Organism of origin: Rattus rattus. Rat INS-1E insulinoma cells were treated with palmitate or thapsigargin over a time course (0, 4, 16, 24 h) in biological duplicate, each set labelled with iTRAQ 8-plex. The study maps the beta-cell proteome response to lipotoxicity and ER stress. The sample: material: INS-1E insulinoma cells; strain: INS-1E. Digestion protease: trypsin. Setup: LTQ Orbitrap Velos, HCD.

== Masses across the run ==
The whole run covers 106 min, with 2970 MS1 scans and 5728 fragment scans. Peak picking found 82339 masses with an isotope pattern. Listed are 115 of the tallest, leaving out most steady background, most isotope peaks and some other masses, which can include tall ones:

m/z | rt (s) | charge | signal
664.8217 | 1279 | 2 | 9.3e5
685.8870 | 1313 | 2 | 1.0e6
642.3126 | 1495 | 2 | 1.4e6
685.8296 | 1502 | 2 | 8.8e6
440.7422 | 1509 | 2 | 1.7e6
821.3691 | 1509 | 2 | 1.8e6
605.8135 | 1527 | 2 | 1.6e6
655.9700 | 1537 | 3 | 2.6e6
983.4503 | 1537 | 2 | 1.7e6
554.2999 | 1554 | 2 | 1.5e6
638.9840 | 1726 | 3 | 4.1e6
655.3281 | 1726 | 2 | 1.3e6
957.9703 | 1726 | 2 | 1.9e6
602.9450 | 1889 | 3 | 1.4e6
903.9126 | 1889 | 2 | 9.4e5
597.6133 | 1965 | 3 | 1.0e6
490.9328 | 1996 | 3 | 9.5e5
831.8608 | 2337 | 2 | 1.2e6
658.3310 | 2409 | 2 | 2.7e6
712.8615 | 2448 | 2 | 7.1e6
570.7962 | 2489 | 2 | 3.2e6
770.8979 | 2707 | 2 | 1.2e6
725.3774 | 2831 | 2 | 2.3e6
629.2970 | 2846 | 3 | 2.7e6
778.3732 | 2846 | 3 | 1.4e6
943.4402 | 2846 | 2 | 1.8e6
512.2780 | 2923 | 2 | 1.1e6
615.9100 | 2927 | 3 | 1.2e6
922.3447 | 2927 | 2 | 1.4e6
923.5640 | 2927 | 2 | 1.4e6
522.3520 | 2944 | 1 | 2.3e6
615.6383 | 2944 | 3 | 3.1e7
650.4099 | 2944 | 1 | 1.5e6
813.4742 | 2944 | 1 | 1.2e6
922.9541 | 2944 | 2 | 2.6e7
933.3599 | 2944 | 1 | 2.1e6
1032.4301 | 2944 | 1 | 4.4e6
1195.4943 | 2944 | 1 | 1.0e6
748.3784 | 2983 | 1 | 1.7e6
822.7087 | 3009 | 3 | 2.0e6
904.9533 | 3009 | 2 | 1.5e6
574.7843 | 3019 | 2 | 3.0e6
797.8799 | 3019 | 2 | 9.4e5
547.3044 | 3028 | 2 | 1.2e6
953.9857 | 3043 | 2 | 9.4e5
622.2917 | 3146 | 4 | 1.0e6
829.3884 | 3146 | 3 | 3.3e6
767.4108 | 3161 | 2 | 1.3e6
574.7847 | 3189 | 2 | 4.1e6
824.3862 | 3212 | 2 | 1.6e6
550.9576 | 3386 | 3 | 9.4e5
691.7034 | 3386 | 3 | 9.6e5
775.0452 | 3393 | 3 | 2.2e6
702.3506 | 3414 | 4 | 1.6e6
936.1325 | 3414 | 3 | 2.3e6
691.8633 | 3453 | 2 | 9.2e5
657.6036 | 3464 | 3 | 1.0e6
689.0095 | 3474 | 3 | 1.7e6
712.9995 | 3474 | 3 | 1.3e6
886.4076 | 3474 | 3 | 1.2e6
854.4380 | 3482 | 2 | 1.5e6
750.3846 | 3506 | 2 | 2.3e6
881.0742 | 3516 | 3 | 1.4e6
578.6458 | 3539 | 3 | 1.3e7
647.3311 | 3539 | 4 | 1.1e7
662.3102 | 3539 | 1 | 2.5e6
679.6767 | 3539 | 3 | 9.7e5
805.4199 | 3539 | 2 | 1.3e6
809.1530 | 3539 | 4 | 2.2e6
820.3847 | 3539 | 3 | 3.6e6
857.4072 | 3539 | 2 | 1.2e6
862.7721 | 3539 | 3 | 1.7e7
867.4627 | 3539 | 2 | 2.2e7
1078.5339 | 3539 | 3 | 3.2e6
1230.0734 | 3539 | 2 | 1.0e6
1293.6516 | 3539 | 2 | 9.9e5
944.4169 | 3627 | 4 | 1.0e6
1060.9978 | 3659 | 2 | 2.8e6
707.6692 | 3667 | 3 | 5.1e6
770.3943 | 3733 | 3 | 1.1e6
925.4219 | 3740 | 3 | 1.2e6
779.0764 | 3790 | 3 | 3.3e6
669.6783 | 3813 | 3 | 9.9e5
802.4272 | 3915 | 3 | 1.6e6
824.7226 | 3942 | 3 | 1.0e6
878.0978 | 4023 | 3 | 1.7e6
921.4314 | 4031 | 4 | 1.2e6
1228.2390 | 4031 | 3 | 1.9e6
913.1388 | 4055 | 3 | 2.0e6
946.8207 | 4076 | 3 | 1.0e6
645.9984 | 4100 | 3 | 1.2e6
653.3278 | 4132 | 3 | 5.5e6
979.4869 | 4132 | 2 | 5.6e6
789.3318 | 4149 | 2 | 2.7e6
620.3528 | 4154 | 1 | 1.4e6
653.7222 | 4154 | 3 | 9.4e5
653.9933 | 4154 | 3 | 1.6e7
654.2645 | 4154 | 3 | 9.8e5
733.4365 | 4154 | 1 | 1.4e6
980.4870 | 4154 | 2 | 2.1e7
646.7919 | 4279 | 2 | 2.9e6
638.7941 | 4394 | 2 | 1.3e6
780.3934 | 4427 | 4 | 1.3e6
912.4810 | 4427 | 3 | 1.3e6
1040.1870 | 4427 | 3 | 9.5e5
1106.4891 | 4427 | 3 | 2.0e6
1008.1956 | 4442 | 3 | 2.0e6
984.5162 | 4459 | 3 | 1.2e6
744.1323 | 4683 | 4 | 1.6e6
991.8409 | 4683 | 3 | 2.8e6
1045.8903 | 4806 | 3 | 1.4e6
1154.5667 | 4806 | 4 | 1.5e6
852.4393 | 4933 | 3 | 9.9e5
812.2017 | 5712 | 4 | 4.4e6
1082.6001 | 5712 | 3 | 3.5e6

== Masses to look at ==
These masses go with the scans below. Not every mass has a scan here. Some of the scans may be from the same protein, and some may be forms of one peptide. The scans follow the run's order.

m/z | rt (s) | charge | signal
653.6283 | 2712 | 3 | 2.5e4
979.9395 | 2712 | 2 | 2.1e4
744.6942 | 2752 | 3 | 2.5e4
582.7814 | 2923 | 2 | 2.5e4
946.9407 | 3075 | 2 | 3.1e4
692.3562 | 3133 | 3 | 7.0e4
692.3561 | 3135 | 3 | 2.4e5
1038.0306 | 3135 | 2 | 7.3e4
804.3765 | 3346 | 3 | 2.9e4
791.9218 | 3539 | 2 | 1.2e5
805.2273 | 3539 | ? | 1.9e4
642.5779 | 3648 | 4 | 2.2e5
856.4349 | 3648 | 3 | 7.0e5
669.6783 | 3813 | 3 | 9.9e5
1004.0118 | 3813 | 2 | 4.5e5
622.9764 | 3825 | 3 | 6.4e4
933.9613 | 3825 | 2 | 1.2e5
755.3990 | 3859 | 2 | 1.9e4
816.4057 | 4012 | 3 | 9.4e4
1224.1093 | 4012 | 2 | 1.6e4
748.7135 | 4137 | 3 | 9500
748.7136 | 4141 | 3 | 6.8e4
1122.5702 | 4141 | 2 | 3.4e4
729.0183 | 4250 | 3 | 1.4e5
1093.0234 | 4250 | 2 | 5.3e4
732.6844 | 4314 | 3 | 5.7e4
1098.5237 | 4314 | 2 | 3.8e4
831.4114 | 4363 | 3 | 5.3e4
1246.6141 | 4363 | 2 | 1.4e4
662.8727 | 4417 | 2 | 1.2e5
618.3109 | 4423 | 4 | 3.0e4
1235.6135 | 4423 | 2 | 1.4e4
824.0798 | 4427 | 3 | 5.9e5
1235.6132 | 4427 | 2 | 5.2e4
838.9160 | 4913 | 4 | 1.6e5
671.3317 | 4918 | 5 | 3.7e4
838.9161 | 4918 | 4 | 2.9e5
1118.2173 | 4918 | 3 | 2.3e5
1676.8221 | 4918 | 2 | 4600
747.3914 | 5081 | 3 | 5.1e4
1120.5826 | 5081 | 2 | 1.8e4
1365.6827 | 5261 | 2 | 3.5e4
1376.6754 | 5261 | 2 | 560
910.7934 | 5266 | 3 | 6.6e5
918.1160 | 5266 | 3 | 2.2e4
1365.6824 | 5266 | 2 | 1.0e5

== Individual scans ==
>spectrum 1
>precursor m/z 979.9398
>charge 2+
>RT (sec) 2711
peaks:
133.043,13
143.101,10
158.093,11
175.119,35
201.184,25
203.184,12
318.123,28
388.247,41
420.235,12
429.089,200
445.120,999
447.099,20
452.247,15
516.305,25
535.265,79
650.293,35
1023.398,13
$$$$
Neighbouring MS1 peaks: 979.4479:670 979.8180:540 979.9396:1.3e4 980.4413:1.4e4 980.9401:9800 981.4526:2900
Peptide: (itraq8)-M(ox)QLQDEEDDSLC(cam)R
Reliability: 0.90
Source protein: E3 ubiquitin-protein ligase RNF34 (Rnf34, Q6AYH3, Rattus norvegicus)
Interpreted peaks: immonium C(cam) = 133.043, y1-17 = 158.093, y1 = 175.119, y2-17 = 318.123, b1 = 452.247, b2-64 = 516.305, y4 = 535.265, y5 = 650.293, y8 = 1023.398

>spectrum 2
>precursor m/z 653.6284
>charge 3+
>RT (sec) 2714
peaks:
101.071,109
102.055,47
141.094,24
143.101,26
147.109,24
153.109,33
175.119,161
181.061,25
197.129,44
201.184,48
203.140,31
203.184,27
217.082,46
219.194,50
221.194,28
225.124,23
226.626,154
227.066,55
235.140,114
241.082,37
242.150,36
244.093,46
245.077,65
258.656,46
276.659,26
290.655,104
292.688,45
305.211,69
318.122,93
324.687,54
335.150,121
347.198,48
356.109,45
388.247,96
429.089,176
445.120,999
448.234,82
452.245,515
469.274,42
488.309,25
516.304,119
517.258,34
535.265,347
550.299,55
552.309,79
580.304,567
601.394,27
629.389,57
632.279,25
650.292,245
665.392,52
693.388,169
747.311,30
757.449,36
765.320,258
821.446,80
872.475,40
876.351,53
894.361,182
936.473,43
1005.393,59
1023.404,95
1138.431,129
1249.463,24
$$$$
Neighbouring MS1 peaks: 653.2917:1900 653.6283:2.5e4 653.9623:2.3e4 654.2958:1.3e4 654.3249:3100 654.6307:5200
Same neutral mass as scan 1, in a different charge state and at about the same time. The peaks in common include that scan's b1, y1, y4, y5 and y8.
Peptide: (itraq8)-M(ox)QLQDEEDDSLC(cam)R
Reliability: 0.99
Source protein: E3 ubiquitin-protein ligase RNF34 (Rnf34, Q6AYH3, Rattus norvegicus)
Interpreted peaks: immonium Q = 101.071, immonium E = 102.055, y1 = 175.119, internal DE-28 = 217.082, internal DE-18 = 227.066, internal QL = 242.150, internal QD = 244.093, internal DE = 245.077, tag ion = 305.211, y2-17 = 318.122, y2 = 335.150, y3 = 448.234, b1 = 452.245, b2-64 = 516.304, y4-18 = 517.258, y4 = 535.265, a2 = 552.309, b2 = 580.304, b3-64 = 629.389, y5-18 = 632.279, y5 = 650.292, a3 = 665.392, b3 = 693.388, y6-18 = 747.311, b4-64 = 757.449, y6 = 765.320, b4 = 821.446, b5-64 = 872.475, y7-18 = 876.351, y7 = 894.361, b5 = 936.473, y8-18 = 1005.393, y8 = 1023.404, y9 = 1138.431, y10-17 = 1249.463

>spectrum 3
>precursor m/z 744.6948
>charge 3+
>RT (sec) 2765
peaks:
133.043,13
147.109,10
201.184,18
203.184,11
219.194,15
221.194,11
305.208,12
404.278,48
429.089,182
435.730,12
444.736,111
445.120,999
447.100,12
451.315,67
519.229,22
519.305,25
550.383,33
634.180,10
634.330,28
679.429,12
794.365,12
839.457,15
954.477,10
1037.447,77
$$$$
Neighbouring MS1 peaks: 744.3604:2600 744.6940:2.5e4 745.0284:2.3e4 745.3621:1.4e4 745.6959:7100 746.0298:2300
Peptide: (itraq8)-VDDC(cam)QDVAADC(cam)EVK(itraq8)
Reliability: 0.99
Source protein: Thioredoxin (Txn, P11232, Rattus norvegicus)
Interpreted peaks: immonium C(cam) = 133.043, tag ion = 305.208, b1 = 404.278, y1 = 451.315, b2 = 519.305, y2 = 550.383, b3 = 634.330, y3 = 679.429, b4 = 794.365, y4 = 839.457, y5 = 954.477, b6 = 1037.447

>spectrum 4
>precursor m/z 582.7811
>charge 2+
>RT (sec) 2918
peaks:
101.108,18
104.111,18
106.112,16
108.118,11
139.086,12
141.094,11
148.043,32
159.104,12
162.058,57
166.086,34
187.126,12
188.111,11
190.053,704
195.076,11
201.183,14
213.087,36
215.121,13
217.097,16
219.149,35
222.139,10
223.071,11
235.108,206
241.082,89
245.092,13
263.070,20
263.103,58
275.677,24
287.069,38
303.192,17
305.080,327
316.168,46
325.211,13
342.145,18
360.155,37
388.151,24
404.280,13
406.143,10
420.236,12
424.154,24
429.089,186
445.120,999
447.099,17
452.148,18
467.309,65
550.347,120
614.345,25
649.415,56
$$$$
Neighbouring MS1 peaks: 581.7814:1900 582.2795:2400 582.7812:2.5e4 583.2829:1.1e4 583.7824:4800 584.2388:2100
Peptide: (ac)-M(ox)AVAAM(ox)AGRGR
Reliability: 0.60
Source protein: RCG45912, isoform CRA_b (Sapcd2, F7EPX4, Rattus norvegicus), if the peptide is right
Interpreted peaks: a1 = 162.058, b1 = 190.053, y2-17 = 215.121, b3-18 = 342.145, b3 = 360.155

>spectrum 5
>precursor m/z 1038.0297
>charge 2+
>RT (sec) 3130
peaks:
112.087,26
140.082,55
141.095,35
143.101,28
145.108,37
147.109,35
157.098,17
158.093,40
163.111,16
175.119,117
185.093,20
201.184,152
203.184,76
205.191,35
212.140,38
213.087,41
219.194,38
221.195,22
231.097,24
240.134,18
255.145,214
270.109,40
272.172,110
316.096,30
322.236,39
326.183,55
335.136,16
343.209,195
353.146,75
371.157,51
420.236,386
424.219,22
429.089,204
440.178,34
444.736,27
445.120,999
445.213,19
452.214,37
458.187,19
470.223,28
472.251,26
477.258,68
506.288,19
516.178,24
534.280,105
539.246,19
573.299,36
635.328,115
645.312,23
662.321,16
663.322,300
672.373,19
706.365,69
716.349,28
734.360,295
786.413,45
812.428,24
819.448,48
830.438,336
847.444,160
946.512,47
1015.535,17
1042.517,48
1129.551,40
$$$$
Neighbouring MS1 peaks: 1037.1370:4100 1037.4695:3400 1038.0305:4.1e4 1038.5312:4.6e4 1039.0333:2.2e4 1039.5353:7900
Peptide: (itraq8)-DGGEALVSPDGTVTEAPR
Reliability: 0.99
Source protein: Adenosylhomocysteinase-like 2 (Ahcyl2, A0A8I6ABA9, Rattus norvegicus)
Interpreted peaks: immonium R-17 = 112.087, internal SP-28 = 157.098, y1-17 = 158.093, y1 = 175.119, internal SP = 185.093, internal PD = 213.087, internal TE = 231.097, y2-17 = 255.145, internal PDG = 270.109, y2 = 272.172, y3-17 = 326.183, y3 = 343.209, internal PDGT = 371.157, b1 = 420.236, internal PDGTV = 470.223, y4 = 472.251, b2 = 477.258, a3 = 506.288, b3 = 534.280, y5 = 573.299, a4 = 635.328, b4-18 = 645.312, b4 = 663.322, y6 = 672.373, a5 = 706.365, b5-18 = 716.349, b5 = 734.360, y8-18 = 812.428, a6 = 819.448, y8 = 830.438, b6 = 847.444, b7 = 946.512, b8-18 = 1015.535, y10 = 1042.517, y11 = 1129.551

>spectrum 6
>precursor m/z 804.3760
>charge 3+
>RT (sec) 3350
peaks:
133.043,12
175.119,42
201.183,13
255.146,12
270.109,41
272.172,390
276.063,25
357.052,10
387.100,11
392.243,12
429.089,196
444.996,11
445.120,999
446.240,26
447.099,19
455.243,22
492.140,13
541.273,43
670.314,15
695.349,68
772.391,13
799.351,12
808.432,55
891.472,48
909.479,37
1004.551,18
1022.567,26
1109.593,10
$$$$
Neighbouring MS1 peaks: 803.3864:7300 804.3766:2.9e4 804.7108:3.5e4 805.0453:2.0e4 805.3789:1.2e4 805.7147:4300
Peptide: (itraq8)-SSSEITLSEC(cam)DVEEPGDPR
Reliability: 0.99
Source protein: Signal-induced proliferation-associated 1 like 3 (Sipa1l3, F1LYG2, Rattus norvegicus)
Interpreted peaks: immonium C(cam) = 133.043, y1 = 175.119, y2-17 = 255.146, internal PGD = 270.109, y2 = 272.172, b1 = 392.243, internal SEC(cam)D = 492.140, y5 = 541.273, y6 = 670.314, b4 = 695.349, y7 = 799.351, b5 = 808.432, b6-18 = 891.472, b6 = 909.479, b7-18 = 1004.551, b7 = 1022.567, b8 = 1109.593

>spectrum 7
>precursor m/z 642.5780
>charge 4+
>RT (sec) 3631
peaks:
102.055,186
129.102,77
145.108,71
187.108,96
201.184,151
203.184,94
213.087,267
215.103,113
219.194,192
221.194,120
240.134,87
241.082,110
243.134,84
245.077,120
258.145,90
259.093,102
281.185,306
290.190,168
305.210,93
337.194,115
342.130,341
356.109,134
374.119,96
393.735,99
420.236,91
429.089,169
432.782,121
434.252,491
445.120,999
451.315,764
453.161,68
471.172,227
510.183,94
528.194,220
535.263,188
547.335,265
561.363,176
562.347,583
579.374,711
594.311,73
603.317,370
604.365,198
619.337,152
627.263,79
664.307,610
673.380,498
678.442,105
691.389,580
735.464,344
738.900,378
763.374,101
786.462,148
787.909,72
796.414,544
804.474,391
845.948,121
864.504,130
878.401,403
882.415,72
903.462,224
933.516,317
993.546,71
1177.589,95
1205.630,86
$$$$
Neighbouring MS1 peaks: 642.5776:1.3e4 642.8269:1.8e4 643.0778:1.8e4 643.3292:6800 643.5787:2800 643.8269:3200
Peptide: (itraq8)-ELGSLEEDANPDEEGVQK(itraq8)
Reliability: 0.99
Source protein: Protein canopy homolog 3 (Cnpy3, G3V828, Rattus norvegicus)
Interpreted peaks: immonium E = 102.055, internal PD = 213.087, internal LGS-18 = 240.134, internal EE-18 = 241.082, internal LE = 243.134, internal ED = 245.077, internal LGS = 258.145, internal EE = 259.093, y2^2+ = 290.190, tag ion = 305.210, internal PDE = 342.130, internal EED-18 = 356.109, internal EED = 374.119, b1 = 434.252, y1 = 451.315, internal PDEE = 471.172, internal PDEEG = 528.194, b2 = 547.335, y2-18 = 561.363, y2-17 = 562.347, y2 = 579.374, y8-18^2+ = 594.311, y8^2+ = 603.317, b3 = 604.365, internal PDEEGV = 627.263, b4-18 = 673.380, y3 = 678.442, b4 = 691.389, y4 = 735.464, b5-18 = 786.462, b5 = 804.474, y5 = 864.504, y13^2+ = 882.415, b6 = 933.516, y6 = 993.546, b8 = 1177.589, y8 = 1205.630

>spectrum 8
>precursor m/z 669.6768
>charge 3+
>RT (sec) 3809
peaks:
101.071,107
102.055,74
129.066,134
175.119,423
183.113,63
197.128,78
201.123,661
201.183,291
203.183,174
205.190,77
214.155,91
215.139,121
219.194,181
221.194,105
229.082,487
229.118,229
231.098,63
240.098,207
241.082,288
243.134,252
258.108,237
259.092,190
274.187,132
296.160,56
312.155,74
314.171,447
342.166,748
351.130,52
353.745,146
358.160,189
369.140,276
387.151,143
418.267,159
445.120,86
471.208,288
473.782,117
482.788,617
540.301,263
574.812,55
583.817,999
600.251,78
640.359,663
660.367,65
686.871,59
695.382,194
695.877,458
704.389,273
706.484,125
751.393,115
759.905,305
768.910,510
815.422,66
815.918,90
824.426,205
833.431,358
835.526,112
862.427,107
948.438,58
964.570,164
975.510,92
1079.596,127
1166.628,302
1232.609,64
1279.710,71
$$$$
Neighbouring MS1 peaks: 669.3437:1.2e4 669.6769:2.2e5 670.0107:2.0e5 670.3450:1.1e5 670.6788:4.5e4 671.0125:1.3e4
Peptide: (ac)-ADLEEQLSDEEK(itraq8)VR
Reliability: 0.99
Source protein: F-actin-capping protein subunit alpha-2 (Capza2, Q3T1K5, Rattus norvegicus)
Interpreted peaks: immonium Q = 101.071, immonium E = 102.055, y1 = 175.119, internal LS-18 = 183.113, internal LS = 201.123, internal LE-28 = 215.139, b2 = 229.082, internal DL = 229.118, internal EE-28 = 231.098, internal EQ-18 = 240.098, internal EE-18 = 241.082, internal LE = 243.134, internal EQ = 258.108, internal EE = 259.092, y2 = 274.187, a3 = 314.171, b3 = 342.166, y3^2+ = 353.745, internal DLE = 358.160, internal EEQ-18 = 369.140, internal EEQ = 387.151, y4^2+ = 418.267, b4 = 471.208, y5-18^2+ = 473.782, y5^2+ = 482.788, y6^2+ = 540.301, y7-18^2+ = 574.812, y7^2+ = 583.817, b5 = 600.251, y8^2+ = 640.359, y9-18^2+ = 695.382, y9-17^2+ = 695.877, y9^2+ = 704.389, y3 = 706.484, y10-18^2+ = 759.905, y10^2+ = 768.910, y11-18^2+ = 824.426, y11^2+ = 833.431, y4 = 835.526, y5 = 964.570, y6 = 1079.596, y7 = 1166.628, y8 = 1279.710

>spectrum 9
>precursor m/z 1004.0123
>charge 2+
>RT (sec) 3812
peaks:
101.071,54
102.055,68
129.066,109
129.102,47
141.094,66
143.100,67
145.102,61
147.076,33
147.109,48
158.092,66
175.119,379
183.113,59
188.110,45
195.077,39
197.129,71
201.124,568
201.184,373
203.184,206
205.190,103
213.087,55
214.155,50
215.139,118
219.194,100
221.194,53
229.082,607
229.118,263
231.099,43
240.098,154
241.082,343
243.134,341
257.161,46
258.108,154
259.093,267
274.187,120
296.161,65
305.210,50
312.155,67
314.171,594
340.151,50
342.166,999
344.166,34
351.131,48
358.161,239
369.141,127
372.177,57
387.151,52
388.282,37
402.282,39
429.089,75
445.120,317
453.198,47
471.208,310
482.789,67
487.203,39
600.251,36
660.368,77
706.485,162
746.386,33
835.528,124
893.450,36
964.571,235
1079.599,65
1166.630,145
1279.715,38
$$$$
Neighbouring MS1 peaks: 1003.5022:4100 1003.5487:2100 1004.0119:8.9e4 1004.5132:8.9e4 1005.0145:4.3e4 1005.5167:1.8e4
Same neutral mass as scan 8, at another charge and at about the same time. Recurring here: scan 8's y1, y2, y3, y4, y5, y6, y7 and y8.
Peptide: (ac)-ADLEEQLSDEEK(itraq8)VR
Reliability: 0.99
Source protein: F-actin-capping protein subunit alpha-2 (Capza2, Q3T1K5, Rattus norvegicus)
Interpreted peaks: immonium Q = 101.071, immonium E = 102.055, y1-17 = 158.092, y1 = 175.119, internal LS-18 = 183.113, internal LS = 201.124, internal LE-28 = 215.139, b2 = 229.082, internal DL = 229.118, internal EE-28 = 231.099, internal EQ-18 = 240.098, internal EE-18 = 241.082, internal LE = 243.134, y2-17 = 257.161, internal EQ = 258.108, internal EE = 259.093, y2 = 274.187, tag ion = 305.210, a3 = 314.171, internal DLE-18 = 340.151, b3 = 342.166, internal DLE = 358.161, internal EEQ-18 = 369.141, internal LEE = 372.177, internal EEQ = 387.151, b4-18 = 453.198, b4 = 471.208, internal DLEE = 487.203, b5 = 600.251, y3 = 706.485, y4 = 835.528, y5 = 964.571, y6 = 1079.599, y7 = 1166.630, y8 = 1279.715

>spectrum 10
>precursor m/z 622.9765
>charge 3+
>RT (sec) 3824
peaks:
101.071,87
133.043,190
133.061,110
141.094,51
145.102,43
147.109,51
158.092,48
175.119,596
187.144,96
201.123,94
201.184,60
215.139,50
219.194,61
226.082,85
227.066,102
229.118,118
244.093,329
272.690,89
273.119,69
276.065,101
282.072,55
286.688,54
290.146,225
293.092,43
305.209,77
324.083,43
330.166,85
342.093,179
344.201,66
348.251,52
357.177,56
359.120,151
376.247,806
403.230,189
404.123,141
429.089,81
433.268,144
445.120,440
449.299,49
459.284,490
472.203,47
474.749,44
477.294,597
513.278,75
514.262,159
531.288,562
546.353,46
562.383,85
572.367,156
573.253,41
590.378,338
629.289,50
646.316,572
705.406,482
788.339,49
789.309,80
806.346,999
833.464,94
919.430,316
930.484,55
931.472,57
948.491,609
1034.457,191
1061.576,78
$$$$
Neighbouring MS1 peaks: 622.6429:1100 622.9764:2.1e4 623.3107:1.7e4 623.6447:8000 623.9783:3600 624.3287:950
Peptide: (itraq8)-ATLDQDLC(cam)DQLDR
Reliability: 0.99
Source protein: Chromatin assembly factor 1 subunit A (Chaf1a, A0ABK0LHP5, Rattus norvegicus)
Interpreted peaks: immonium Q = 101.071, immonium C(cam) = 133.043, y1-17 = 158.092, y1 = 175.119, internal TL-28 = 187.144, internal LD-28 = 201.123, internal TL = 215.139, internal LD = 229.118, internal DQ = 244.093, y2-17 = 273.119, internal C(cam)D = 276.065, y2 = 290.146, tag ion = 305.209, internal TLD = 330.166, a1 = 348.251, internal LDQ = 357.177, internal DQD = 359.120, b1 = 376.247, y3 = 403.230, internal C(cam)DQ = 404.123, a2 = 449.299, b2-18 = 459.284, internal LDQD = 472.203, b2 = 477.294, y4-18 = 513.278, y4-17 = 514.262, y4 = 531.288, a3 = 562.383, b3-18 = 572.367, y9-17^2+ = 573.253, b3 = 590.378, y5-17 = 629.289, y5 = 646.316, b4 = 705.406, y6-18 = 788.339, y6 = 806.346, b5 = 833.464, y7 = 919.430, b6-18 = 930.484, b6-17 = 931.472, b6 = 948.491, y8 = 1034.457, b7 = 1061.576

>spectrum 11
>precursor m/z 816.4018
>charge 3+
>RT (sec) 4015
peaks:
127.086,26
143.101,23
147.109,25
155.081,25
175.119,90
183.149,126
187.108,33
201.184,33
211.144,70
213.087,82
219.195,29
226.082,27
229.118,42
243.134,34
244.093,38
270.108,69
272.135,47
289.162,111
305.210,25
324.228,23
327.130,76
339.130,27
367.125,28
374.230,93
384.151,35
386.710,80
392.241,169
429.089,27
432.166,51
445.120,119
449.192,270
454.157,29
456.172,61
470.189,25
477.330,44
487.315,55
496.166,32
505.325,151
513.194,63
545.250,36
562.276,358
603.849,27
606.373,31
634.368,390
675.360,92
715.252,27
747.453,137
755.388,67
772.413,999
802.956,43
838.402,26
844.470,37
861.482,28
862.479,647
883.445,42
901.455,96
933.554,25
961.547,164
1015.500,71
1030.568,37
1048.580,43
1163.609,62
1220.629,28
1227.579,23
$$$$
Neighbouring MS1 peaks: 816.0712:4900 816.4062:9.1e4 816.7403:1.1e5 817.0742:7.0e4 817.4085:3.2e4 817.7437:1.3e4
Peptide: (itraq8)-SIELDVSDGPDNEPILC(cam)NR
Reliability: 0.99
Source protein: Inactive phospholipase C-like protein 1 (Plcl1, Q62688, Rattus norvegicus)
Interpreted peaks: internal GP-28 = 127.086, internal GP = 155.081, y1 = 175.119, internal PI-28 = 183.149, internal VS = 187.108, internal PI = 211.144, internal PD = 213.087, internal NE-18 = 226.082, internal LD = 229.118, internal IE = 243.134, internal NE = 244.093, internal DGP = 270.108, y2-17 = 272.135, y2 = 289.162, tag ion = 305.210, internal PIL = 324.228, internal PDN = 327.130, internal GPDN = 384.151, y6^2+ = 386.710, b1 = 392.241, y3-17 = 432.166, y3 = 449.192, internal PDNE = 456.172, a2 = 477.330, b2-18 = 487.315, b2 = 505.325, y4-17 = 545.250, y4 = 562.276, a3 = 606.373, b3 = 634.368, y5 = 675.360, b4 = 747.453, y6-17 = 755.388, y6 = 772.413, b5-18 = 844.470, b5 = 862.479, y7-18 = 883.445, y7 = 901.455, a6 = 933.554, b6 = 961.547, y8 = 1015.500, b7-18 = 1030.568, b7 = 1048.580, b8 = 1163.609, b9 = 1220.629, y10 = 1227.579

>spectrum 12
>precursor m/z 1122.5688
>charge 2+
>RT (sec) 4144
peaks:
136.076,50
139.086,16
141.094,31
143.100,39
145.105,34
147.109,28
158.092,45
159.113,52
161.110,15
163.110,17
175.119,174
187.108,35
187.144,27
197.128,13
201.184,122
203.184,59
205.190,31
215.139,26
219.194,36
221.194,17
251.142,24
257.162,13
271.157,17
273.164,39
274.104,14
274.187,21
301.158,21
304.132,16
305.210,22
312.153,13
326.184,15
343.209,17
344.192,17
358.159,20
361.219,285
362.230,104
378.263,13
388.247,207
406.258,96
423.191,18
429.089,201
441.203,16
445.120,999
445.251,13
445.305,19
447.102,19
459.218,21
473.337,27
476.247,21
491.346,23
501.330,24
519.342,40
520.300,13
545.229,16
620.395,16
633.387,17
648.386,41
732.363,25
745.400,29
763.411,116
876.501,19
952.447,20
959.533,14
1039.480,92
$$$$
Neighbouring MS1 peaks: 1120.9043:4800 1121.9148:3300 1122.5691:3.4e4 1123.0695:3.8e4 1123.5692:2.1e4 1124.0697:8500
Peptide: (itraq8)-TLEDLTLDSGYGGAADSVR
Reliability: 0.99
Source protein: Ankyrin repeat- and BTB/POZ domain-containing protein 3 (Abtb3, D4AC89, Rattus norvegicus)
Interpreted peaks: immonium Y = 136.076, y1-17 = 158.092, y1 = 175.119, y2-17 = 257.162, internal ADS = 274.104, y2 = 274.187, tag ion = 305.210, y3-18 = 343.209, y3-17 = 344.192, internal LED = 358.159, y3 = 361.219, a1 = 378.263, b1 = 406.258, y4-17 = 459.218, y4 = 476.247, a2 = 491.346, b2-18 = 501.330, b2 = 519.342, a3 = 620.395, b3 = 648.386, y8 = 732.363, b4-18 = 745.400, b4 = 763.411, b5 = 876.501, y10 = 952.447, b6-18 = 959.533, y11 = 1039.480

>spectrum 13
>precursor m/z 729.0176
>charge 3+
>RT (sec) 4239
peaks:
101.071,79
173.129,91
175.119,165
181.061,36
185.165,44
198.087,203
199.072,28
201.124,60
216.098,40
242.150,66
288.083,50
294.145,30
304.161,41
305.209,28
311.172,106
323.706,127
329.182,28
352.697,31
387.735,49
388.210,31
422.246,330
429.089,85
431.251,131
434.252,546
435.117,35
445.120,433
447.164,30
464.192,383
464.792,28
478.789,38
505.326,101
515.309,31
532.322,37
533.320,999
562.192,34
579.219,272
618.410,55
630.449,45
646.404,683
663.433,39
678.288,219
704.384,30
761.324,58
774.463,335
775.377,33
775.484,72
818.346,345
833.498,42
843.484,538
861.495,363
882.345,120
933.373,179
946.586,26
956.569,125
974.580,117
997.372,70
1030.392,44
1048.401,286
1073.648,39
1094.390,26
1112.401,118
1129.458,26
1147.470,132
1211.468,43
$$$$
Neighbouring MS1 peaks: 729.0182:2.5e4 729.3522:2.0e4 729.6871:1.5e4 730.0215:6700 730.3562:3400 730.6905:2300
Peptide: (itraq8)-EVLQSLVDDGM(ox)VDC(cam)ER
Reliability: 0.99
Source protein: Meiotic nuclear division protein 1 homolog (Mnd1, F1LWN6, Rattus norvegicus)
Interpreted peaks: immonium Q = 101.071, internal SL-28 = 173.129, y1 = 175.119, internal QS-18 = 198.087, internal SL = 201.124, internal QS = 216.098, internal LQ = 242.150, internal DDG = 288.083, y2 = 304.161, tag ion = 305.209, internal LQS-18 = 311.172, internal LQS = 329.182, b1 = 434.252, internal DDGM(ox) = 435.117, y3-17 = 447.164, y3 = 464.192, a2 = 505.326, b2-18 = 515.309, b2 = 533.320, y4-17 = 562.192, y4 = 579.219, a3 = 618.410, b3 = 646.404, y5 = 678.288, y13-18^2+ = 761.324, b4 = 774.463, y14-17^2+ = 818.346, a5 = 833.498, b5-18 = 843.484, b5 = 861.495, y7 = 882.345, y8-64 = 933.373, a6 = 946.586, b6-18 = 956.569, b6 = 974.580, y8 = 997.372, y9-64 = 1048.401, b7 = 1073.648, y9-18 = 1094.390, y9 = 1112.401, y10-64 = 1147.470, y10 = 1211.468

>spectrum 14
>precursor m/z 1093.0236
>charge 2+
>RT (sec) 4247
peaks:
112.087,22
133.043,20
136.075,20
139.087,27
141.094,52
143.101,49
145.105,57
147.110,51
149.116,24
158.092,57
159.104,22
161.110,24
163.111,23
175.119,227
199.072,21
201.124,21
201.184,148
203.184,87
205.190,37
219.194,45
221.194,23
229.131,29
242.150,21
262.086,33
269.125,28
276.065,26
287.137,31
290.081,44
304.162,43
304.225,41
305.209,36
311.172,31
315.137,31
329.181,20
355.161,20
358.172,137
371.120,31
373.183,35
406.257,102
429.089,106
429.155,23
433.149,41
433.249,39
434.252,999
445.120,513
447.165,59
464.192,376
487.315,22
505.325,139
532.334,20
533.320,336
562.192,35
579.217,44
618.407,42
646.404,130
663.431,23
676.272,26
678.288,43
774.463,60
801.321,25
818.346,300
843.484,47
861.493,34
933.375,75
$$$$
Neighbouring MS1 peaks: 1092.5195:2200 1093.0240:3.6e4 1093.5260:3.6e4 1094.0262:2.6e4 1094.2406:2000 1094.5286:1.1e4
The same neutral mass as scan 13, in a different charge state and at about the same time. The peaks in common include that scan's b3, b4, b5, y1, y2, y3, y4 and y5.
Peptide: (itraq8)-EVLQSLVDDGM(ox)VDC(cam)ER
Reliability: 0.99
Source protein: Meiotic nuclear division protein 1 homolog (Mnd1, F1LWN6, Rattus norvegicus)
Interpreted peaks: immonium R-17 = 112.087, immonium C(cam) = 133.043, y1-17 = 158.092, y1 = 175.119, internal SL = 201.124, internal LQ = 242.150, internal C(cam)E-28 = 262.086, internal DC(cam) = 276.065, y2-17 = 287.137, internal C(cam)E = 290.081, y2 = 304.162, tag ion = 305.209, internal LQS-18 = 311.172, internal LQS = 329.181, a1 = 406.257, b1 = 434.252, y3-17 = 447.165, y3 = 464.192, a2 = 505.325, b2 = 533.320, y4-17 = 562.192, y4 = 579.217, a3 = 618.407, b3 = 646.404, y5 = 678.288, b4 = 774.463, y14-17^2+ = 818.346, b5-18 = 843.484, b5 = 861.493, y8-64 = 933.375

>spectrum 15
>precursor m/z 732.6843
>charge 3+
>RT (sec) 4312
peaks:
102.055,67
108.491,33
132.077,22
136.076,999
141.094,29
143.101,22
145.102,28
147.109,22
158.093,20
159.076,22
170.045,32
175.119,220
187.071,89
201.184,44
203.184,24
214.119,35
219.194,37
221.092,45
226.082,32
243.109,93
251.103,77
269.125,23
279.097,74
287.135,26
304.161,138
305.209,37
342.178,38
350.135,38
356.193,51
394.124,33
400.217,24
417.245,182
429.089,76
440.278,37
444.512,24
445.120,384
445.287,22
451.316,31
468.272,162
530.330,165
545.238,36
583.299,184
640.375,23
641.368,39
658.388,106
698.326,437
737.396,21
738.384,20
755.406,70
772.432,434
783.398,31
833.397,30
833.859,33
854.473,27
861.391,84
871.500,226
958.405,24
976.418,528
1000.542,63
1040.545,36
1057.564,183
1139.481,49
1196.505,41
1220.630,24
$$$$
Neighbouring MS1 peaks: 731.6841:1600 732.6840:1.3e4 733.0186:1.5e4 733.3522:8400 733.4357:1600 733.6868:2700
Peptide: (itraq8)-YDDYDYGEVNQLLER
Reliability: 0.99
Source protein: Sestrin 3 (Sesn3, A0ABK0LZQ4, Rattus norvegicus)
Interpreted peaks: immonium E = 102.055, immonium Y = 136.076, y1-17 = 158.093, internal GE-28 = 159.076, y1 = 175.119, internal GE = 187.071, internal VN = 214.119, internal YG = 221.092, internal NQ = 243.109, internal DY-28 = 251.103, internal DY = 279.097, y2-17 = 287.135, y2 = 304.161, tag ion = 305.209, internal VNQ = 342.178, internal YGE = 350.135, internal NQL = 356.193, internal DDY = 394.124, y3-17 = 400.217, y3 = 417.245, a1 = 440.278, b1 = 468.272, y4 = 530.330, b2 = 583.299, y5-18 = 640.375, y5 = 658.388, b3 = 698.326, y6-17 = 755.406, y6 = 772.432, a4 = 833.397, y7-17 = 854.473, b4 = 861.391, y7 = 871.500, b5-18 = 958.405, b5 = 976.418, y8 = 1000.542, y9-17 = 1040.545, y9 = 1057.564, b6 = 1139.481, b7 = 1196.505, y10 = 1220.630

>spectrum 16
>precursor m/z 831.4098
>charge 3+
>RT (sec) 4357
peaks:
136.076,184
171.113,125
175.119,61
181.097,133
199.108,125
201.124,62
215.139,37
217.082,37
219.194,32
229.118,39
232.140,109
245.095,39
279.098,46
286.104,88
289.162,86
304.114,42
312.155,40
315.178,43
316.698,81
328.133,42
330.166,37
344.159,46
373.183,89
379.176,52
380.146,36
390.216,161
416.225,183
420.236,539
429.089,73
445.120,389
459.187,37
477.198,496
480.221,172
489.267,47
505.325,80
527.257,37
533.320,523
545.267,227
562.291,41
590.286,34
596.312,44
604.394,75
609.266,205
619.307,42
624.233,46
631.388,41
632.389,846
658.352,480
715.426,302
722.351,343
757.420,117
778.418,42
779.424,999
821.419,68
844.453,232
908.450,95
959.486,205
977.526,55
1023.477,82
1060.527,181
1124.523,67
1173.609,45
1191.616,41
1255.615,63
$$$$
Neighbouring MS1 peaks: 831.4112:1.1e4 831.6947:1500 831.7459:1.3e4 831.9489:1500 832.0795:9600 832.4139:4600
Peptide: (itraq8)-DIVM(ox)PTYDLTDSVLETM(ox)GR
Reliability: 0.99
Source protein: Protein O-glucosyltransferase 2 (Poglut2, A0A8I6AI78, Rattus norvegicus)
Interpreted peaks: immonium Y = 136.076, internal PT-28 = 171.113, y1 = 175.119, internal PT-18 = 181.097, internal PT = 199.108, internal DL-28 = 201.124, internal LT = 215.139, internal TD = 217.082, internal DL = 229.118, y2 = 232.140, internal M(ox)P = 245.095, internal YD = 279.098, internal TDS-18 = 286.104, internal TDS = 304.114, internal DLT-18 = 312.155, y3-64 = 315.178, internal DLT = 330.166, internal VM(ox)P = 344.159, y3 = 379.176, internal TYD = 380.146, y4-64 = 416.225, b1 = 420.236, internal PTYD = 477.198, y4 = 480.221, a2 = 505.325, b2 = 533.320, y5-64 = 545.267, internal PTYDL = 590.286, a3 = 604.394, y5 = 609.266, y11^2+ = 619.307, b3 = 632.389, y6-64 = 658.352, b4-64 = 715.426, y6 = 722.351, y7-64 = 757.420, b4 = 779.424, y7 = 821.419, y8-64 = 844.453, y8 = 908.450, y9-64 = 959.486, b6 = 977.526, y9 = 1023.477, y10-64 = 1060.527, y10 = 1124.523, y11-64 = 1173.609, b8-64 = 1191.616, b8 = 1255.615

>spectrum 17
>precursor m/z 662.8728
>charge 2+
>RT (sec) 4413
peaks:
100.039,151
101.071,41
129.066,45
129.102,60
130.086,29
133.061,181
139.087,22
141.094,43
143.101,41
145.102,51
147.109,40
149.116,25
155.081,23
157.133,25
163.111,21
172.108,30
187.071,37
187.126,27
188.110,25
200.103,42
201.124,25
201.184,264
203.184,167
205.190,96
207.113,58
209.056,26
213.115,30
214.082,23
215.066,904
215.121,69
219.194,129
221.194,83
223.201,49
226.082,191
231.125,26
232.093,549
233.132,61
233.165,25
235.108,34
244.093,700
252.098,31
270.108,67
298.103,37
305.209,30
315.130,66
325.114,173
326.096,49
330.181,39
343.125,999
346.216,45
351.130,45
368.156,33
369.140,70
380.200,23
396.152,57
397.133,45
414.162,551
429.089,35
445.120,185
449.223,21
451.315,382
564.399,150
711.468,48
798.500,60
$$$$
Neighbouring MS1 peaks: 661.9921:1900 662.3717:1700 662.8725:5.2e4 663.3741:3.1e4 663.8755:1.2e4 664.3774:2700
Peptide: (ac)-GDQALSFLK(itraq8)
Reliability: 0.99
Source protein: ADP/ATP translocase 1 (Slc25a4, Q05962, Rattus norvegicus)
Interpreted peaks: b1 = 100.039, immonium Q = 101.071, internal QA-28 = 172.108, a2 = 187.071, internal QA = 200.103, internal LS = 201.124, internal SF-28 = 207.113, b2 = 215.066, internal SF = 235.108, internal DQ = 244.093, tag ion = 305.209, a3 = 315.130, b3-18 = 325.114, b3-17 = 326.096, b3 = 343.125, b4-18 = 396.152, b4-17 = 397.133, b4 = 414.162, y1 = 451.315, y2 = 564.399, y3 = 711.468, y4 = 798.500

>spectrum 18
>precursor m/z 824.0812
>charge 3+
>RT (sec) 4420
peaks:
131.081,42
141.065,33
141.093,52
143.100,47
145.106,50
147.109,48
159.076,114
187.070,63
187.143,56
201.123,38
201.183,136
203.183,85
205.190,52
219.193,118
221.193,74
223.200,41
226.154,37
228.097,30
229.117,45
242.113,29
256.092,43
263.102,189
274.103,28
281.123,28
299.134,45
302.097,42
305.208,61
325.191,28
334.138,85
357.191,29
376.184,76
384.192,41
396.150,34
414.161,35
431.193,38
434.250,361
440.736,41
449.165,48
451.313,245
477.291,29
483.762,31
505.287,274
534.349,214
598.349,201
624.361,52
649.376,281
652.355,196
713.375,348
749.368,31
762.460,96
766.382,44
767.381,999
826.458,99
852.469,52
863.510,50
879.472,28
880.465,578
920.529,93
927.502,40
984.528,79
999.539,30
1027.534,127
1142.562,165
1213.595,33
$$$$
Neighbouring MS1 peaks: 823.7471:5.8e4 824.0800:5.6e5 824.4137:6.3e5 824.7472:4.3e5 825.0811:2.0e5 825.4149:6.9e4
Peptide: (itraq8)-EAFDLFDADGTGTIDM(ox)K(itraq8)
Reliability: 0.99
Source protein: Centrin 2 (Cetn2, G3V9W0, Rattus norvegicus)
Interpreted peaks: internal GT-28 = 131.081, internal GT-18 = 141.065, internal GT = 159.076, internal DA = 187.070, internal DL-28 = 201.123, internal DL = 229.117, internal DGT-18 = 256.092, internal FD = 263.102, internal DGT = 274.103, internal DAD = 302.097, tag ion = 305.208, y3-64^2+ = 325.191, internal AFD = 334.138, y3^2+ = 357.191, internal FDL = 376.184, b1 = 434.250, internal FDAD = 449.165, y1 = 451.313, a2 = 477.291, y6-18^2+ = 483.762, b2 = 505.287, y2-64 = 534.349, y2 = 598.349, a3 = 624.361, y3-64 = 649.376, b3 = 652.355, y3 = 713.375, b4-18 = 749.368, y4-64 = 762.460, b4 = 767.381, y4 = 826.458, a5 = 852.469, y5-64 = 863.510, b5 = 880.465, y6-64 = 920.529, y5 = 927.502, y6 = 984.528, a6 = 999.539, b6 = 1027.534, b7 = 1142.562, b8 = 1213.595

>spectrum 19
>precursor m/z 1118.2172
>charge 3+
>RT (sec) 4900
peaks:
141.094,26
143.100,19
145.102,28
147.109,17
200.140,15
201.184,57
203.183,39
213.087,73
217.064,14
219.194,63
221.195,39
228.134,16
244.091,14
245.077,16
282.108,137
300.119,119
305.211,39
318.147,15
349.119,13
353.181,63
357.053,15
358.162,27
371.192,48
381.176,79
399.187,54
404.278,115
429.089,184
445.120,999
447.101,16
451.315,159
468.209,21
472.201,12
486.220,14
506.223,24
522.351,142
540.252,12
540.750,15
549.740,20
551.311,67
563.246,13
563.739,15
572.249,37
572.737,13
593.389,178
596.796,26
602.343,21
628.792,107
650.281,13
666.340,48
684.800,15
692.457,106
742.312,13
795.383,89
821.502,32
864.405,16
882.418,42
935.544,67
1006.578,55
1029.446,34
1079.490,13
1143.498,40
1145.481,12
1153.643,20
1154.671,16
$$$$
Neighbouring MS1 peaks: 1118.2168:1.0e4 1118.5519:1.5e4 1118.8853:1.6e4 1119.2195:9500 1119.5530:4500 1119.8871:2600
Peptide: (itraq8)-VM(ox)DESM(ox)NLEDIPDSVSTFANEVAAK(itraq8)
Reliability: 0.99
Source protein: A-kinase anchor protein SPHKAP (Sphkap, P0C6C0, Rattus norvegicus)
Interpreted peaks: internal PDS-18 = 282.108, internal PDS = 300.119, tag ion = 305.211, internal SM(ox)N = 349.119, internal LED = 358.162, internal EVAA = 371.192, internal PDSV = 399.187, b1 = 404.278, y1 = 451.315, internal NLED = 472.201, internal PDSVS = 486.220, y2 = 522.351, b2 = 551.311, y3 = 593.389, b3-64 = 602.343, b3 = 666.340, y4 = 692.457, b4 = 795.383, y5 = 821.502, b5-18 = 864.405, b5 = 882.418, y6 = 935.544, y7 = 1006.578, b6 = 1029.446, b7-64 = 1079.490, b7 = 1143.498, y8 = 1153.643

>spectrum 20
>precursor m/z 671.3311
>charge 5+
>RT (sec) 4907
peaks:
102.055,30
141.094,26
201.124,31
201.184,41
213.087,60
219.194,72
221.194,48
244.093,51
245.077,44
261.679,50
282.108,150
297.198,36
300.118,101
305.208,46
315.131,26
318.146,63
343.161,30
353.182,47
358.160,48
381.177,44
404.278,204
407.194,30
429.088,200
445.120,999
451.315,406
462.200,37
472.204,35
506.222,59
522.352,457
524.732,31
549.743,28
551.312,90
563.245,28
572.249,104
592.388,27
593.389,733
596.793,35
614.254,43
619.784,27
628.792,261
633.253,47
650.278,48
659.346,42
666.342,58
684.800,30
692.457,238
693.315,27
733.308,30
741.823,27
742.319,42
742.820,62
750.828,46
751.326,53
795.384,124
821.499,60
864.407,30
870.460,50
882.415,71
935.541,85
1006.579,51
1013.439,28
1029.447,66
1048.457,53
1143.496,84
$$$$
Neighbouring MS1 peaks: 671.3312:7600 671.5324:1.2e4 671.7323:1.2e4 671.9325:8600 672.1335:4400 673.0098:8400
The same neutral mass as scan 19, at another charge and at about the same time. Shared peaks include that scan's b7, y1, y2, y3, y4, y5, y6 and y7.
Peptide: (itraq8)-VM(ox)DESM(ox)NLEDIPDSVSTFANEVAAK(itraq8)
Reliability: 0.99
Source protein: A-kinase anchor protein SPHKAP (Sphkap, P0C6C0, Rattus norvegicus)
Interpreted peaks: immonium E = 102.055, internal PD = 213.087, internal NE = 244.093, internal DE = 245.077, y2^2+ = 261.679, internal PDS-18 = 282.108, y3^2+ = 297.198, internal PDS = 300.118, tag ion = 305.208, internal ANE = 315.131, internal NEV = 343.161, internal LED = 358.160, b1 = 404.278, internal STFA = 407.194, y1 = 451.315, internal SM(ox)NL = 462.200, internal NLED = 472.204, y2 = 522.352, b2 = 551.312, y3 = 593.389, b3 = 666.342, y4 = 692.457, b4 = 795.384, y5 = 821.499, b5-18 = 864.407, y14^2+ = 870.460, b5 = 882.415, y6 = 935.541, y7 = 1006.579, b6 = 1029.447, b7 = 1143.496

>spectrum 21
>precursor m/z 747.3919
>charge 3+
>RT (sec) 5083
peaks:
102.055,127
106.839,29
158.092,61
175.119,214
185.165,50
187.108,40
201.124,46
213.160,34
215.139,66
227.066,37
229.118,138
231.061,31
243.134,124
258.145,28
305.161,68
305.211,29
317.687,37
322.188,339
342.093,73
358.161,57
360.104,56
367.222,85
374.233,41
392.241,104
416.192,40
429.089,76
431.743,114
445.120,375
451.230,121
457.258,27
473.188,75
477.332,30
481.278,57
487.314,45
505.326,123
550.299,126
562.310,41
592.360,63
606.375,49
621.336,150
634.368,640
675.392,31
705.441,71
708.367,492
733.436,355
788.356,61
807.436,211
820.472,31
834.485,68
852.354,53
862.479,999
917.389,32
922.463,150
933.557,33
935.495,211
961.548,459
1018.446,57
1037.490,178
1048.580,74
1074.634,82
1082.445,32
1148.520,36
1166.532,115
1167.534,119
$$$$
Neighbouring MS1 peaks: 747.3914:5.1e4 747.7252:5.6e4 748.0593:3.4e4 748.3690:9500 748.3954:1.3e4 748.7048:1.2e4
Peptide: (itraq8)-SLEVEVLEDDVSAVEFR
Reliability: 0.99
Source protein: Nodal modulator 1 (Nomo1, D3ZSA9, Rattus norvegicus)
Interpreted peaks: immonium E = 102.055, y1-17 = 158.092, y1 = 175.119, internal VL-28 = 185.165, internal VS = 187.108, internal EV-28 = 201.124, internal VL = 213.160, internal LE-28 = 215.139, internal EV = 229.118, internal DD = 231.061, internal LE = 243.134, internal VSA = 258.145, y2-17 = 305.161, tag ion = 305.211, y2 = 322.188, internal EDD-18 = 342.093, internal EVE = 358.161, internal EDD = 360.104, b1 = 392.241, y3 = 451.230, internal LEDD = 473.188, a2 = 477.332, b2-18 = 487.314, b2 = 505.326, y4 = 550.299, a3 = 606.375, y5 = 621.336, b3 = 634.368, a4 = 705.441, y6 = 708.367, b4 = 733.436, y7 = 807.436, a5 = 834.485, b5 = 862.479, y8 = 922.463, a6 = 933.557, b6 = 961.548, y9 = 1037.490, b7 = 1074.634, y10-18 = 1148.520, y10 = 1166.532, y10 M+1 = 1167.534

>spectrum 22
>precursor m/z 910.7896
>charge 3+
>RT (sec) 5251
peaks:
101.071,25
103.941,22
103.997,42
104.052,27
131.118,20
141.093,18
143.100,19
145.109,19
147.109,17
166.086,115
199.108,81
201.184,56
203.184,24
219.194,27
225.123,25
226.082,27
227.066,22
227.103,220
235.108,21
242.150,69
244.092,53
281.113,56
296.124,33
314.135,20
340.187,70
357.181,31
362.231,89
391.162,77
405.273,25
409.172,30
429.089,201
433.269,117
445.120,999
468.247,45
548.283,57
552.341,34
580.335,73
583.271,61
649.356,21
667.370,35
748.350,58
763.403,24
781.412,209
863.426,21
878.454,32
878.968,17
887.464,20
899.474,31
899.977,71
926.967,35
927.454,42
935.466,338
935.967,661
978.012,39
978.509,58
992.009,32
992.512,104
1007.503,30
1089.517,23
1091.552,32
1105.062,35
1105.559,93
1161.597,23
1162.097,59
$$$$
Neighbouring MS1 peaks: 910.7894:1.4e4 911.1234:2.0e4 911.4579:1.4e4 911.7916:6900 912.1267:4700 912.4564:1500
Peptide: (itraq8)-GAFSNPESLDLYRDIPELQDF
Reliability: 0.99
Source protein: Acetoacetyl-CoA synthetase (Aacs, Q9JMI1, Rattus norvegicus)
Interpreted peaks: immonium Q = 101.071, y1 = 166.086, y2 = 281.113, internal PES-18 = 296.124, internal PES = 314.135, internal IPE = 340.187, internal LQD = 357.181, b1 = 362.231, y3-18 = 391.162, a2 = 405.273, y3 = 409.172, b2 = 433.269, internal PELQ = 468.247, internal DLYR = 548.283, a3 = 552.341, b3 = 580.335, internal PELQD = 583.271, b4-18 = 649.356, b4 = 667.370, y6 = 748.350, b5-18 = 763.403, b5 = 781.412, b6 = 878.454, b14^2+ = 935.466, b14^2+ M+1 = 935.967, b15^2+ = 992.009, b7 = 1007.503, b17^2+ = 1105.062, b18^2+ = 1161.597, b18^2+ M+1 = 1162.097

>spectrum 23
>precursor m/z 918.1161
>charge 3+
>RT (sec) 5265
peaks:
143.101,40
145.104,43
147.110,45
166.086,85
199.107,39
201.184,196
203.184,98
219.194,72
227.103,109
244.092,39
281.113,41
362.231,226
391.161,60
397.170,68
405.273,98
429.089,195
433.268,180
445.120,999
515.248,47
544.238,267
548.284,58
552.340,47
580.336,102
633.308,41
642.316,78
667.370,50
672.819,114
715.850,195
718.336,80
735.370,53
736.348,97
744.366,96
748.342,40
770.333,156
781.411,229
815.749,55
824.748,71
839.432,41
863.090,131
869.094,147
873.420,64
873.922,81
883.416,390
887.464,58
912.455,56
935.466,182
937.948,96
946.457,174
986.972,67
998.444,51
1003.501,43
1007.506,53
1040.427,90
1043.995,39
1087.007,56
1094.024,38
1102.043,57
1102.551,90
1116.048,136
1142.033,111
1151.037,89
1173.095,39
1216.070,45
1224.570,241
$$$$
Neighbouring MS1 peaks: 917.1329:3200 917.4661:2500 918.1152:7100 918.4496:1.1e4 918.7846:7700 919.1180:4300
Against scan 22, the neutral mass is about 21.98 Da heavier. The peaks in common include that scan's b2, b3, b4, b5, b7, b14^2+, y1 and y2. Shifted by that mass, divided by the ion's charge: that scan's b17^2+ to 1116.048, y6 to 770.333.
Peptide: (itraq8)-GAFSNPESLDLYRDIPELQDF, carrying a sodium ion in place of a proton (+21.982 Da) at an undetermined site
Reliability: 0.90
Source protein: Acetoacetyl-CoA synthetase (Aacs, Q9JMI1, Rattus norvegicus)
Interpreted peaks: y1 = 166.086, y2 = 281.113, b1 = 362.231, y3-18 = 391.161, a2 = 405.273, b2 = 433.268, internal DLYR = 548.284, a3 = 552.340, b3 = 580.336, b4 = 667.370, y11^2+ = 715.850, y6 = 770.333, b5 = 781.411, y14^2+ = 873.420, y14^2+ M+1 = 873.922, y7 = 883.416, b14^2+ = 935.466, y15^2+ = 937.948, y8 = 998.444, b7 = 1007.506, y18^2+ = 1087.007, b17^2+ = 1116.048

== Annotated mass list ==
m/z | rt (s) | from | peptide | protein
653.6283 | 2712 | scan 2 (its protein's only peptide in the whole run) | (itraq8)-M(ox)QLQDEEDDSLC(cam)R | Rnf34 (rests on one peptide)
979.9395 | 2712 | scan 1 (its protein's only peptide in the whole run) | (itraq8)-M(ox)QLQDEEDDSLC(cam)R | Rnf34 (rests on one peptide)
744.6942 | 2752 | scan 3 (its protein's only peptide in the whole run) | (itraq8)-VDDC(cam)QDVAADC(cam)EVK(itraq8) | Txn (rests on one peptide)
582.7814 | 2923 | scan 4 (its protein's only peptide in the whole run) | (ac)-M(ox)AVAAM(ox)AGRGR (uncertain) | Sapcd2, if the peptide is right (rests on one peptide)
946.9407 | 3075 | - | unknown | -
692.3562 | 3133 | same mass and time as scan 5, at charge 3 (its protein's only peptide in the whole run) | (itraq8)-DGGEALVSPDGTVTEAPR | Ahcyl2 (rests on one peptide)
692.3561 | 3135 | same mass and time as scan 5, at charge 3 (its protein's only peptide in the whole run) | (itraq8)-DGGEALVSPDGTVTEAPR | Ahcyl2 (rests on one peptide)
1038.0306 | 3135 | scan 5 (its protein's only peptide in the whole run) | (itraq8)-DGGEALVSPDGTVTEAPR | Ahcyl2 (rests on one peptide)
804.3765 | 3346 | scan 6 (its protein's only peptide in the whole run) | (itraq8)-SSSEITLSEC(cam)DVEEPGDPR | Sipa1l3 (rests on one peptide)
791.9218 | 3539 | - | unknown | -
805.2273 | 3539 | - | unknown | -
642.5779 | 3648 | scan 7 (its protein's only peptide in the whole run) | (itraq8)-ELGSLEEDANPDEEGVQK(itraq8) | Cnpy3 (rests on one peptide)
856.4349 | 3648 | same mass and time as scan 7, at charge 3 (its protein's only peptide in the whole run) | (itraq8)-ELGSLEEDANPDEEGVQK(itraq8) | Cnpy3 (rests on one peptide)
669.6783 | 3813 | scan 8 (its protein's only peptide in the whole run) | (ac)-ADLEEQLSDEEK(itraq8)VR | Capza2 (rests on one peptide)
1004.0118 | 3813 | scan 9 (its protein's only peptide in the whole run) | (ac)-ADLEEQLSDEEK(itraq8)VR | Capza2 (rests on one peptide)
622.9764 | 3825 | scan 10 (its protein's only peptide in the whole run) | (itraq8)-ATLDQDLC(cam)DQLDR | Chaf1a (rests on one peptide)
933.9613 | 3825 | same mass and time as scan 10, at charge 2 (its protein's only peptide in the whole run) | (itraq8)-ATLDQDLC(cam)DQLDR | Chaf1a (rests on one peptide)
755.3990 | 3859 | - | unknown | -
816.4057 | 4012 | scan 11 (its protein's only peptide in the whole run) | (itraq8)-SIELDVSDGPDNEPILC(cam)NR | Plcl1 (rests on one peptide)
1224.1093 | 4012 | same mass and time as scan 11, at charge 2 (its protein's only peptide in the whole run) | (itraq8)-SIELDVSDGPDNEPILC(cam)NR | Plcl1 (rests on one peptide)
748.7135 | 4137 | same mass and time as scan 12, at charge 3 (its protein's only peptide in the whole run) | (itraq8)-TLEDLTLDSGYGGAADSVR | Abtb3 (rests on one peptide)
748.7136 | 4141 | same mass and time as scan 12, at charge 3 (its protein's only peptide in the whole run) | (itraq8)-TLEDLTLDSGYGGAADSVR | Abtb3 (rests on one peptide)
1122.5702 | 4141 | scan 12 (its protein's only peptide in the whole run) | (itraq8)-TLEDLTLDSGYGGAADSVR | Abtb3 (rests on one peptide)
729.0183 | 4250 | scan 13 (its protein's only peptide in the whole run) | (itraq8)-EVLQSLVDDGM(ox)VDC(cam)ER | Mnd1 (rests on one peptide)
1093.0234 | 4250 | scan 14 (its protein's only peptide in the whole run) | (itraq8)-EVLQSLVDDGM(ox)VDC(cam)ER | Mnd1 (rests on one peptide)
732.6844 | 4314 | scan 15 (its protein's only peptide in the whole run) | (itraq8)-YDDYDYGEVNQLLER | Sesn3 (rests on one peptide)
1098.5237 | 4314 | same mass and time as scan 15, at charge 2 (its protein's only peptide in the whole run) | (itraq8)-YDDYDYGEVNQLLER | Sesn3 (rests on one peptide)
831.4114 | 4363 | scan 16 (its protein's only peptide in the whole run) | (itraq8)-DIVM(ox)PTYDLTDSVLETM(ox)GR | Poglut2 (rests on one peptide)
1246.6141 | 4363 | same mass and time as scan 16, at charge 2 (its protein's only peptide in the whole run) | (itraq8)-DIVM(ox)PTYDLTDSVLETM(ox)GR | Poglut2 (rests on one peptide)
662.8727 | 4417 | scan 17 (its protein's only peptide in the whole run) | (ac)-GDQALSFLK(itraq8) | Slc25a4 (rests on one peptide)
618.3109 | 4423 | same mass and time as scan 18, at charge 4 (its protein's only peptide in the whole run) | (itraq8)-EAFDLFDADGTGTIDM(ox)K(itraq8) | Cetn2 (rests on one peptide)
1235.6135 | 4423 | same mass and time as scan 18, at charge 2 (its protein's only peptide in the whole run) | (itraq8)-EAFDLFDADGTGTIDM(ox)K(itraq8) | Cetn2 (rests on one peptide)
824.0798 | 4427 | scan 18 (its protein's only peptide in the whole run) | (itraq8)-EAFDLFDADGTGTIDM(ox)K(itraq8) | Cetn2 (rests on one peptide)
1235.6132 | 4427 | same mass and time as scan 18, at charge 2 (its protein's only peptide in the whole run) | (itraq8)-EAFDLFDADGTGTIDM(ox)K(itraq8) | Cetn2 (rests on one peptide)
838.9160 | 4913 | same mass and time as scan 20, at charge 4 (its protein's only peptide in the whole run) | (itraq8)-VM(ox)DESM(ox)NLEDIPDSVSTFANEVAAK(itraq8) | Sphkap (rests on one peptide)
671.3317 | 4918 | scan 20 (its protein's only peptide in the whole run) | (itraq8)-VM(ox)DESM(ox)NLEDIPDSVSTFANEVAAK(itraq8) | Sphkap (rests on one peptide)
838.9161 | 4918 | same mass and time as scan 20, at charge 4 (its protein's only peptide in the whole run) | (itraq8)-VM(ox)DESM(ox)NLEDIPDSVSTFANEVAAK(itraq8) | Sphkap (rests on one peptide)
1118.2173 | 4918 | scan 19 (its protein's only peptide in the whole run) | (itraq8)-VM(ox)DESM(ox)NLEDIPDSVSTFANEVAAK(itraq8) | Sphkap (rests on one peptide)
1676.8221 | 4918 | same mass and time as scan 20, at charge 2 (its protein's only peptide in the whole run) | (itraq8)-VM(ox)DESM(ox)NLEDIPDSVSTFANEVAAK(itraq8) | Sphkap (rests on one peptide)
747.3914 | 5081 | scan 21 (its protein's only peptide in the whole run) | (itraq8)-SLEVEVLEDDVSAVEFR | Nomo1 (rests on one peptide)
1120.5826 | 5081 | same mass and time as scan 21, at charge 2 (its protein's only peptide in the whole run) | (itraq8)-SLEVEVLEDDVSAVEFR | Nomo1 (rests on one peptide)
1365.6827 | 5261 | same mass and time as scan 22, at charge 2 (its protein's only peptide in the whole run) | (itraq8)-GAFSNPESLDLYRDIPELQDF | Aacs (rests on one peptide)
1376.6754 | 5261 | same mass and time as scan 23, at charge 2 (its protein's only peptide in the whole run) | (itraq8)-GAFSNPESLDLYRDIPELQDF + a sodium ion in place of a proton (+21.982 Da) (site open) | Aacs (rests on one peptide)
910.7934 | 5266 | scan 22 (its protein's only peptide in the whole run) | (itraq8)-GAFSNPESLDLYRDIPELQDF | Aacs (rests on one peptide)
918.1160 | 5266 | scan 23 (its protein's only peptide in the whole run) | (itraq8)-GAFSNPESLDLYRDIPELQDF with a sodium ion in place of a proton (+21.982 Da) (unlocalised) | Aacs (rests on one peptide)
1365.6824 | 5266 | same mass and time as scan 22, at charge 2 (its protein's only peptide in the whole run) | (itraq8)-GAFSNPESLDLYRDIPELQDF | Aacs (rests on one peptide)